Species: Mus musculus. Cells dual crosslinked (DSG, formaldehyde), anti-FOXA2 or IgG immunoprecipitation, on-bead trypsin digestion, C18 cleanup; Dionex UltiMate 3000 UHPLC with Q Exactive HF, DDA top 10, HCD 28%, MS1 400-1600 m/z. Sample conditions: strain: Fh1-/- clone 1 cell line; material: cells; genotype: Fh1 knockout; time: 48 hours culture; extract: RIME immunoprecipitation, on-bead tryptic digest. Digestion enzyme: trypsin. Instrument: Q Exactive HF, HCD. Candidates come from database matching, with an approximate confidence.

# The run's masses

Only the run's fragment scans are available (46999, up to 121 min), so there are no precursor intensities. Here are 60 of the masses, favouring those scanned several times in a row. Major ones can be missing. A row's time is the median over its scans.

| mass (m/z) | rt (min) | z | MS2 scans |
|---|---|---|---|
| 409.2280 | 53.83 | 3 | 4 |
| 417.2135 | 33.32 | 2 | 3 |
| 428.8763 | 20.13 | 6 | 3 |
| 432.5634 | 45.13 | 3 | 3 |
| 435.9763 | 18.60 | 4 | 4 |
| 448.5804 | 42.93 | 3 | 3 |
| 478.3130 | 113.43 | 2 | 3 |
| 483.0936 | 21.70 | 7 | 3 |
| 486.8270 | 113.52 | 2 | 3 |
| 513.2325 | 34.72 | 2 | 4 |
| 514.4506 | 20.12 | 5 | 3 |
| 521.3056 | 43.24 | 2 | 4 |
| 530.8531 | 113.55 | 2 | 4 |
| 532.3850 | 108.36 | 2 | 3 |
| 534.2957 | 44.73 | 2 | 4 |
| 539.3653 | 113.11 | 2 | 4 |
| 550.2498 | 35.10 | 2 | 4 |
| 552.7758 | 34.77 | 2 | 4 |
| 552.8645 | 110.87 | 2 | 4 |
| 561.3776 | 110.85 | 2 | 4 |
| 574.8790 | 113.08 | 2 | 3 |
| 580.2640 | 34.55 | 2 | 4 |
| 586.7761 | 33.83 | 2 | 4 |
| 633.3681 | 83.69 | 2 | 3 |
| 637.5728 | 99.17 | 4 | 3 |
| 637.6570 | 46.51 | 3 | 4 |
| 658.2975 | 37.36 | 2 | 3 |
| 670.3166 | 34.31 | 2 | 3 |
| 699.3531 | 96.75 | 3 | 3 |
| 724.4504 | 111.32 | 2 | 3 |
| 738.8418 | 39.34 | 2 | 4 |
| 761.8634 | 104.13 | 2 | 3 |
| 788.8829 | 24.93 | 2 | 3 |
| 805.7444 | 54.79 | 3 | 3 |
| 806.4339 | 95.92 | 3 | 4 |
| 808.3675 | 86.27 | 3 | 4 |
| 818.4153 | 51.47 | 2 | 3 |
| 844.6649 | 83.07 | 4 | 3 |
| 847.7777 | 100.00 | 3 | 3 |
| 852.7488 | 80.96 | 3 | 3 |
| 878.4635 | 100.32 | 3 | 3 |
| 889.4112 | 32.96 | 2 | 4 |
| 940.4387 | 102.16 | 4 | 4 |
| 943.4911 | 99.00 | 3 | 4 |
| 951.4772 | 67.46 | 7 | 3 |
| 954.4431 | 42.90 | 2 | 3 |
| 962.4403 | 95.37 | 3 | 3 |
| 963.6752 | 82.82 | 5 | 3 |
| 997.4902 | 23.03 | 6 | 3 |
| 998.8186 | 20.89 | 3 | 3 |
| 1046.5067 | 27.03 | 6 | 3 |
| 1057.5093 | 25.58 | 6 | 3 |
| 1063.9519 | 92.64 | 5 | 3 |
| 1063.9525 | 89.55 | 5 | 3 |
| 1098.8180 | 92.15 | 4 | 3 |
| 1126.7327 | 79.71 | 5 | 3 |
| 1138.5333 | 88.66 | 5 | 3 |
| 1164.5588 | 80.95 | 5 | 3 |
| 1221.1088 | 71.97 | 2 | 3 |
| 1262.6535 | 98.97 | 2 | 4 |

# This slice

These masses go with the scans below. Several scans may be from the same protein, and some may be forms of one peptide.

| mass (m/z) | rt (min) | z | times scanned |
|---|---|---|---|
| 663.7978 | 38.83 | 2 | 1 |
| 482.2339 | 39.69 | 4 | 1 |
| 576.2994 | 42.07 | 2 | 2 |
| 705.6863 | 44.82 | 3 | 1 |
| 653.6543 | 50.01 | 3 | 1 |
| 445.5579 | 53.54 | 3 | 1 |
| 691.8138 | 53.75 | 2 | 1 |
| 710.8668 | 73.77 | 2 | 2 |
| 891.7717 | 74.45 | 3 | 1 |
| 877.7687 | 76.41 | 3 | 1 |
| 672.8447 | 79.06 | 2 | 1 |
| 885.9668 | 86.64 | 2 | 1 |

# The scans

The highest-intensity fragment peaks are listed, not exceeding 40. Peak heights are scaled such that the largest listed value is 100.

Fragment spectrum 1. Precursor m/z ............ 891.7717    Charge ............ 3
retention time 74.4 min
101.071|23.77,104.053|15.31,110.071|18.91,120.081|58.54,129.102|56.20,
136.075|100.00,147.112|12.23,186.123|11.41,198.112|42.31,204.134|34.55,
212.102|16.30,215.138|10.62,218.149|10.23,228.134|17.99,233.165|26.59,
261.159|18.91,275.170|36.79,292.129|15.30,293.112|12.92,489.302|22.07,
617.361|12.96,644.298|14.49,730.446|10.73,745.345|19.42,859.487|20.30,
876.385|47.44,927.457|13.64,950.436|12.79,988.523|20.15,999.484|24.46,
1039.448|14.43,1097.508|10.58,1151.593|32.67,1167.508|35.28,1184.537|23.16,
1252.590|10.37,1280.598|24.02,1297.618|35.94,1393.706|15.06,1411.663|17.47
Explained peaks: 147.112 [y1 +K], 204.134 [y2 +G], 275.170 [y3 +A], 489.302 [y5 +TL], 617.361 [y6 +Q], 730.446 [y7 +L], 859.487 [y8 +E], 988.523 [y9 +E], 1151.593 [y10 +Y], 1393.706 [y11 +K(+114.03)], 644.298 [b6], 745.345 [b7 +T], 876.385 [b8 +M], 1039.448 [b9 +Y], 1167.508 [b10 +Q], 1280.598 [b11 +I], 129.102 [y1-H2O], 186.123 [y2-H2O], 1252.590 [a11], 215.138 [int TL], 292.129 [int YQ], 293.112 [int YE], 101.071 [immonium Q], 104.053 [immonium M], 136.075 [immonium Y]
Likeliest peptide: SRAEAETMYQIK(+114.03)YEELQTLAGK
P(correct): 90%

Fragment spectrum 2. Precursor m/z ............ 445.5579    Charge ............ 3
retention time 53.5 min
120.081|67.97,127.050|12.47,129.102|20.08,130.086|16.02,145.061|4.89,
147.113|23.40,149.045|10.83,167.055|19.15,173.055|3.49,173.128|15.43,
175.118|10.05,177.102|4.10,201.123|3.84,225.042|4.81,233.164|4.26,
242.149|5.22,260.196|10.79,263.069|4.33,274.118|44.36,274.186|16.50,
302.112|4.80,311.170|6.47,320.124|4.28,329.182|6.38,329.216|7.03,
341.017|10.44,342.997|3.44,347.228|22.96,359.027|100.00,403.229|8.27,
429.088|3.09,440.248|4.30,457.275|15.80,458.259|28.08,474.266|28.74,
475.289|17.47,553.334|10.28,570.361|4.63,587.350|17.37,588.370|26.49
Explained peaks: 175.118 [y1 +R], 274.186 [y2 +V], 403.229 [y3 +E], 474.266 [y4 +A], 587.350 [y5 +I], 201.123 [b2 +SL], 173.128 [a2]
Likeliest peptide: SLDM(+15.99)DGIIAEVR
P(correct): 99%

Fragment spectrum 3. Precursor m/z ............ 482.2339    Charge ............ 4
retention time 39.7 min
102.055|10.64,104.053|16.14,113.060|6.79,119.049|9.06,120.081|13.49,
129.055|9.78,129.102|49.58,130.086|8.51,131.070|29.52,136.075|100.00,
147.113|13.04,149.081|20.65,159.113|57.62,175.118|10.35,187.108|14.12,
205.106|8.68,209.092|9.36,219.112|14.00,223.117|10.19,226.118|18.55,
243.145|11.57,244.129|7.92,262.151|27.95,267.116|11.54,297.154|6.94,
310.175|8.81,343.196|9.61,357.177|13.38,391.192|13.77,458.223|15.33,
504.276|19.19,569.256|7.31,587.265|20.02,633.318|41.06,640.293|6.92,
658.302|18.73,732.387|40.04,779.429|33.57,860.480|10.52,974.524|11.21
Explained peaks: 175.118 [y1 +R], 262.151 [y2 +S], 391.192 [y3 +E], 504.276 [y4 +L], 633.318 [y5 +E], 732.387 [y6 +V], 860.480 [y7 +K], 974.524 [y8 +N], 244.129 [b2 +KD], 343.196 [b3 +V], 458.223 [b4 +D], 587.265 [b5 +E], 658.302 [b6 +A], 226.118 [b2-H2O], 569.256 [b5-H2O], 640.293 [b6-H2O], 243.145 [int NK], 102.055 [immonium E], 104.053 [immonium M], 136.075 [immonium Y]
Likeliest peptide: KDVDEAYMNKVELESR
P(correct): 90%

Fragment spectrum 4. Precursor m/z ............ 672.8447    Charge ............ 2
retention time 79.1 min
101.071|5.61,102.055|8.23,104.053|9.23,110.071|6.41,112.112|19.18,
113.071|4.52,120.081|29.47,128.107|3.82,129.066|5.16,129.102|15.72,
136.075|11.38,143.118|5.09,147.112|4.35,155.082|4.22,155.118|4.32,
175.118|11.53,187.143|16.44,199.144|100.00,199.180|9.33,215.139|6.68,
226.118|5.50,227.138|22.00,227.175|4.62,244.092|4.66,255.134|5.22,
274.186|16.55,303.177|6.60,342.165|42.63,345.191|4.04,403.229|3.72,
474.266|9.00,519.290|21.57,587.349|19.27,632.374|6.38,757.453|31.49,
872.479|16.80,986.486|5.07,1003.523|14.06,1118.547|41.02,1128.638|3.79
Compared with scan 2, this peptide measures about 10.02 Da heavier. The peaks in common include that scan's y1, y2, y3, y4 and y5.
Explained peaks: 175.118 [y1 +R], 274.186 [y2 +V], 403.229 [y3 +E], 474.266 [y4 +A], 587.349 [y5 +I], 757.453 [y7 +GI], 872.479 [y8 +D], 1003.523 [y9 +M], 1118.547 [y10 +D], 227.138 [b2 +(+26.02)-SL], 342.165 [b3 +D], 986.486 [y9-NH3], 199.144 [a2], 199.180 [int II-CO], 227.175 [int II], 102.055 [immonium E], 104.053 [immonium M]
Likeliest peptide: (+26.02)-SLDMDGIIAEVR
P(correct): 75%

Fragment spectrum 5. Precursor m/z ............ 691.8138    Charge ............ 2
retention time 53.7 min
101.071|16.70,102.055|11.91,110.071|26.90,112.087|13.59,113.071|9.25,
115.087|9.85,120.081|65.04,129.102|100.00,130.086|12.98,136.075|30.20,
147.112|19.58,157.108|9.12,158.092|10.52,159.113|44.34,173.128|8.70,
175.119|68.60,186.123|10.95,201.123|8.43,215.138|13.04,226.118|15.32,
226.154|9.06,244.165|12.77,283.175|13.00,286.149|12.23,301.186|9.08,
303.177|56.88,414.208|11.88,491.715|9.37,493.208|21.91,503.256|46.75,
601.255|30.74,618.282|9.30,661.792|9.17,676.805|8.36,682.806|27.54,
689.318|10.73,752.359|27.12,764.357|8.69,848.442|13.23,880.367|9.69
Explained peaks: 175.119 [y1 +R], 303.177 [y2 +Q], 503.256 [y4 +AE], 618.282 [y5 +D], 689.318 [y6 +A], 880.367 [b9], 157.108 [y1-H2O], 158.092 [y1-NH3], 286.149 [y2-NH3], 414.208 [y3-H2O], 601.255 [y5-NH3], 244.165 [a3], 682.806 [p-H2O++], 101.071 [immonium Q], 102.055 [immonium E], 112.087 [immonium R-NH3]
Likeliest peptide: ASLEAAIADAEQR + a calcium ion in place of two protons (+37.947 Da) (site open)
P(correct): 40%

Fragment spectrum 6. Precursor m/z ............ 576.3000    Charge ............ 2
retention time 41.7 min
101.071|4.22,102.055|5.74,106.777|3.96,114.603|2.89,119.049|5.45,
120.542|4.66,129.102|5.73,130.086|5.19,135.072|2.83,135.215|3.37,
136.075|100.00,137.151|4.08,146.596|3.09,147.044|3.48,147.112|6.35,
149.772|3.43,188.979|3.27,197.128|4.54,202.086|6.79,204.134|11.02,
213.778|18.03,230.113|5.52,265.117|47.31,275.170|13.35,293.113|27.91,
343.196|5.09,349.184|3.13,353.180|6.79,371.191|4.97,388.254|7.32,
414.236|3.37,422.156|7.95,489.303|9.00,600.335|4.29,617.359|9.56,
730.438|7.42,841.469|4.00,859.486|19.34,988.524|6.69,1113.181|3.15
Relative to scan 1, this peptide measures about 1521.71 Da lighter. The peaks in common include scan 1's y1, y2, y3, y5, y6, y7, y8 and y9.
Explained peaks: 147.112 [y1 +K], 204.134 [y2 +G], 275.170 [y3 +A], 388.254 [y4 +L], 489.303 [y5 +T], 617.359 [y6 +Q], 730.438 [y7 +L], 859.486 [y8 +E], 988.524 [y9 +E], 293.113 [b2 +YE], 422.156 [b3 +E], 129.102 [y1-H2O], 130.086 [y1-NH3], 600.335 [y6-NH3], 841.469 [y8-H2O], 265.117 [a2], 230.113 [int QT], 343.196 [int LQT], 353.180 [int ELQ-H2O], 371.191 [int ELQ], 414.236 [int QTLA], 101.071 [immonium Q], 102.055 [immonium E], 136.075 [immonium Y]
Likeliest peptide: YEELQTLAGK
P(correct): 98%

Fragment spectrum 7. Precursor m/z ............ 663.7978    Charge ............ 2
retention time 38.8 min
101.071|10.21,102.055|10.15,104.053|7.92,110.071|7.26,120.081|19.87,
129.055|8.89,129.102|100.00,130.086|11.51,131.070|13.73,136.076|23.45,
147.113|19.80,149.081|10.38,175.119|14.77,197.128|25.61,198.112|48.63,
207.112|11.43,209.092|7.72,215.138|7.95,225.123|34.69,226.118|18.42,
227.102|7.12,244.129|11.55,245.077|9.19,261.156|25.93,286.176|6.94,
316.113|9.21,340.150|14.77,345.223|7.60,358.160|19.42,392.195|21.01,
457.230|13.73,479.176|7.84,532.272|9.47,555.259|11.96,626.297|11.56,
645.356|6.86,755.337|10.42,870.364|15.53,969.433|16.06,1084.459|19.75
Explained peaks: 147.113 [y1 +K], 261.156 [y2 +N], 392.195 [y3 +M], 555.259 [y4 +Y], 626.297 [y5 +A], 755.337 [y6 +E], 870.364 [y7 +D], 969.433 [y8 +V], 1084.459 [y9 +D], 358.160 [b2 +K(+114.03)D], 457.230 [b3 +V], 129.102 [y1-H2O], 130.086 [y1-NH3], 244.129 [y2-NH3], 340.150 [b2-H2O], 215.138 [a1], 316.113 [int DEA], 479.176 [int DEAY], 102.055 [immonium E], 104.053 [immonium M], 136.076 [immonium Y]
Likeliest peptide: K(+114.03)DVDEAYMNK
P(correct): 90%

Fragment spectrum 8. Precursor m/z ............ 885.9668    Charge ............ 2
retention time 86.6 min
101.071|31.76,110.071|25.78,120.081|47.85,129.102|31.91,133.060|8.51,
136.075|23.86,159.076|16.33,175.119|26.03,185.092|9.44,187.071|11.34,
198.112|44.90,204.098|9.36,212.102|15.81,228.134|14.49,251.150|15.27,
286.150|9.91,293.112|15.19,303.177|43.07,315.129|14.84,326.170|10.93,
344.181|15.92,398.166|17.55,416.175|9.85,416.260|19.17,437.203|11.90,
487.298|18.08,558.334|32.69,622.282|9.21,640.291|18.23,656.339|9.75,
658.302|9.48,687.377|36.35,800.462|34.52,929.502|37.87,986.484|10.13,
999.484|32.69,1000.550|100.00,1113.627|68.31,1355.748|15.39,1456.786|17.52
Explained peaks: 175.119 [y1 +R], 303.177 [y2 +Q], 416.260 [y3 +L], 487.298 [y4 +A], 558.334 [y5 +A], 687.377 [y6 +E], 800.462 [y7 +L], 929.502 [y8 +E], 1113.627 [y10 +LA], 1355.748 [y11 +K(+114.03)], 1456.786 [y12 +T], 187.071 [b2 +DA], 315.129 [b3 +Q], 416.175 [b4 +T], 658.302 [b5 +K(+114.03)], 286.150 [y2-NH3], 398.166 [b4-H2O], 640.291 [b5-H2O], 159.076 [a2], 326.170 [int TK(+114.03)-H2O], 344.181 [int TK(+114.03)], 101.071 [immonium Q]
Likeliest peptide: DAQTK(+114.03)LAELEAALQR
P(correct): 90%

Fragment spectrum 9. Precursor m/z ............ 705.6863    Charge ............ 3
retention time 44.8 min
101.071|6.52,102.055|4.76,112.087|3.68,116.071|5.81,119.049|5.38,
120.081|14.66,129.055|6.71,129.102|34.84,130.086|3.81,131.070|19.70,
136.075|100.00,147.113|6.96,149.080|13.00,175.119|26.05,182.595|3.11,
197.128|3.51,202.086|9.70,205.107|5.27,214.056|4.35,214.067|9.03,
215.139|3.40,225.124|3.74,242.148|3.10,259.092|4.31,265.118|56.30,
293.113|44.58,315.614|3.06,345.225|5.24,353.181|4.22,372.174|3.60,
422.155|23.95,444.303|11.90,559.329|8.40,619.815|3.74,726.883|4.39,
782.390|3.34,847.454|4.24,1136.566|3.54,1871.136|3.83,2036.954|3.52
Explained peaks: 175.119 [y1 +R], 444.303 [y3 +LR], 559.329 [y4 +D], 619.815 [y10++], 726.883 [y12++ +TL], 847.454 [y14++ +LQ], 293.113 [b2 +YE], 422.155 [b3 +E], 782.390 [y13-NH3++], 265.118 [a2], 197.128 [int TL-H2O], 215.139 [int TL], 242.148 [int LQ], 259.092 [int EE], 372.174 [int EEL], 101.071 [immonium Q], 102.055 [immonium E], 112.087 [immonium R-NH3], 136.075 [immonium Y]
Likeliest peptide: YEELQTLAGK(+114.03)HGDDLRR
P(correct): 35%

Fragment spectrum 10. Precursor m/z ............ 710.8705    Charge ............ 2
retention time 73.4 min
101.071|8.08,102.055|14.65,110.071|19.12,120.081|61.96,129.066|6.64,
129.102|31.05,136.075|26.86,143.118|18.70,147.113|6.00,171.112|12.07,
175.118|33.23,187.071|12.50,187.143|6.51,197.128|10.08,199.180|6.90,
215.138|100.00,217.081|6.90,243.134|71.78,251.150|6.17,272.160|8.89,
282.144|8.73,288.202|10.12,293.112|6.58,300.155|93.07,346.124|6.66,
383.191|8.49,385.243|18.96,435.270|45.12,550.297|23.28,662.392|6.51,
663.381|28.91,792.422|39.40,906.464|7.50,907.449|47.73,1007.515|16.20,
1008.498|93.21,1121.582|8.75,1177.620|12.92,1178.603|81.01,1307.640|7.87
Explained peaks: 175.118 [y1 +R], 288.202 [y2 +L], 435.270 [y3 +F], 550.297 [y4 +N(+0.98)], 663.381 [y5 +I], 792.422 [y6 +E], 907.449 [y7 +D], 1008.498 [y8 +T], 1121.582 [y9 +L], 1178.603 [y10 +G], 1307.640 [y11 +E], 243.134 [b2 +LE], 300.155 [b3 +G], 282.144 [b3-H2O], 215.138 [a2], 272.160 [a3], 143.118 [int GL-CO], 171.112 [int GL], 187.071 [int EG], 217.081 [int TD], 346.124 [int TDE], 102.055 [immonium E], 120.081 [immonium F]
Likeliest peptide: LEGLTDEIN(+0.98)FLR
P(correct): 99%

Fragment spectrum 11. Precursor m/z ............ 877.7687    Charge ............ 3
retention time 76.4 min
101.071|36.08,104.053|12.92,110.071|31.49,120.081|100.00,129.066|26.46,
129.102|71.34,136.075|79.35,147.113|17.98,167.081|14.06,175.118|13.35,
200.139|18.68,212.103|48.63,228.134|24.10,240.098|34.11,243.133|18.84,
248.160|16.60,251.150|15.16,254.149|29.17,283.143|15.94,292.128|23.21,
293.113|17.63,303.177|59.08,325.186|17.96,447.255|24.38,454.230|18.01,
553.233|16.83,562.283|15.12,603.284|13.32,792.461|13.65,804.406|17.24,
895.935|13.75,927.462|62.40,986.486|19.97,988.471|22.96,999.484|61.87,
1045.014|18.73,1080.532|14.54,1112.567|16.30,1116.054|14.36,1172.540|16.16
Explained peaks: 147.113 [y1 +K], 248.160 [y2 +T], 447.255 [y4 +AQ], 562.283 [y5 +D], 804.406 [y6 +K(+114.03)], 988.471 [y17++], 1045.014 [y18++ +I], 1080.532 [y19++ +A], 1116.054 [y20++ +A], 129.102 [y1-H2O], 254.149 [b3-H2O], 454.230 [b5-H2O], 101.071 [immonium Q], 104.053 [immonium M]
Likeliest peptide: ASLEAAIADAEQRGEMAIK(+114.03)DAQTK
P(correct): 35%

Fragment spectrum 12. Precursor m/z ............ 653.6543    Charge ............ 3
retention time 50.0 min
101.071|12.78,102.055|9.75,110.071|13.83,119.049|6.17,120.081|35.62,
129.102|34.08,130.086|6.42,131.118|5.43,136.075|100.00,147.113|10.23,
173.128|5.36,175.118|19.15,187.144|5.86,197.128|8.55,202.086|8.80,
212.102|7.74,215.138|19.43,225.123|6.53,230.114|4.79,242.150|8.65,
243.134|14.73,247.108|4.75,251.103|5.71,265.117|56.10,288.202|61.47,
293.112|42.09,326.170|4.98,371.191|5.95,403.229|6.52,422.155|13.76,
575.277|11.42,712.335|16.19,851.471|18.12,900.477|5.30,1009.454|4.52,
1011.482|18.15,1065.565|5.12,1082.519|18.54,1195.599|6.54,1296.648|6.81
Against scan 6, the neutral mass is about 807.36 Da heavier. Recurring here: scan 6's b2 and b3. Shifted by that mass: scan 6's y2 to 1011.482 (y8 here), y3 to 1082.519 (y9 here), y4 to 1195.599 (y10 here), y5 to 1296.648 (y11 here).
Explained peaks: 175.118 [y1 +R], 288.202 [y2 +L], 403.229 [y3 +D], 575.277 [y5 +GD], 712.335 [y6 +H], 1011.482 [y8 +GK(+114.03)], 1082.519 [y9 +A], 1195.599 [y10 +L], 1296.648 [y11 +T], 293.112 [b2 +YE], 422.155 [b3 +E], 265.117 [a2], 187.144 [int TL-CO], 197.128 [int TL-H2O], 212.102 [int QT-H2O], 215.138 [int TL], 225.123 [int EL-H2O], 230.114 [int QT], 242.150 [int LQ], 243.134 [int EL], 371.191 [int ELQ], 101.071 [immonium Q], 102.055 [immonium E], 110.071 [immonium H], 136.075 [immonium Y]
Likeliest peptide: YEELQTLAGK(+114.03)HGDDLR
P(correct): 90%

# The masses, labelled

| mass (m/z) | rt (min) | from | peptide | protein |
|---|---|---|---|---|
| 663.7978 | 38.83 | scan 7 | K(+114.03)DVDEAYMNK | Krt8 (or a close relative) |
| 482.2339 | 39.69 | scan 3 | KDVDEAYMNKVELESR | Krt8 (or a close relative) |
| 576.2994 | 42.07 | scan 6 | YEELQTLAGK | Krt8 (or a close relative) |
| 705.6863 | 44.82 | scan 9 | YEELQTLAGK(+114.03)HGDDLRR (only a guess) | Krt8 (or a close relative), if the peptide is right |
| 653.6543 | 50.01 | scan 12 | YEELQTLAGK(+114.03)HGDDLR | Krt8 (or a close relative) |
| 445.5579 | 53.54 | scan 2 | SLDM(+15.99)DGIIAEVR | Krt8 (or a close relative) |
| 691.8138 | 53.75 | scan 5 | ASLEAAIADAEQR plus a calcium ion in place of two protons (+37.947 Da), site not determined (only a guess) | Krt8 (or a close relative), if the peptide is right |
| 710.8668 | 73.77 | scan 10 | LEGLTDEIN(+0.98)FLR | Krt8 (or a close relative) |
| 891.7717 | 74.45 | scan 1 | SRAEAETMYQIK(+114.03)YEELQTLAGK | Krt8 (or a close relative) |
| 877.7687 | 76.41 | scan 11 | ASLEAAIADAEQRGEMAIK(+114.03)DAQTK (only a guess) | Krt8 (or a close relative), if the peptide is right |
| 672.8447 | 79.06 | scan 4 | (+26.02)-SLDMDGIIAEVR (uncertain) | Krt8 (or a close relative), if the peptide is right |
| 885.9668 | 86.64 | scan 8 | DAQTK(+114.03)LAELEAALQR | Krt8 (or a close relative) |

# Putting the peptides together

- Scans 1, 2, 3, 6, 7, 8, 10 and 12: 8 peptides of Keratin, type II cytoskeletal 8 (Krt8, P11679). These scans cover residues 204-231, 259-270, 280-307 and 354-368 of its 490 residues. Scans 4, 5, 9 and 11 may belong here too.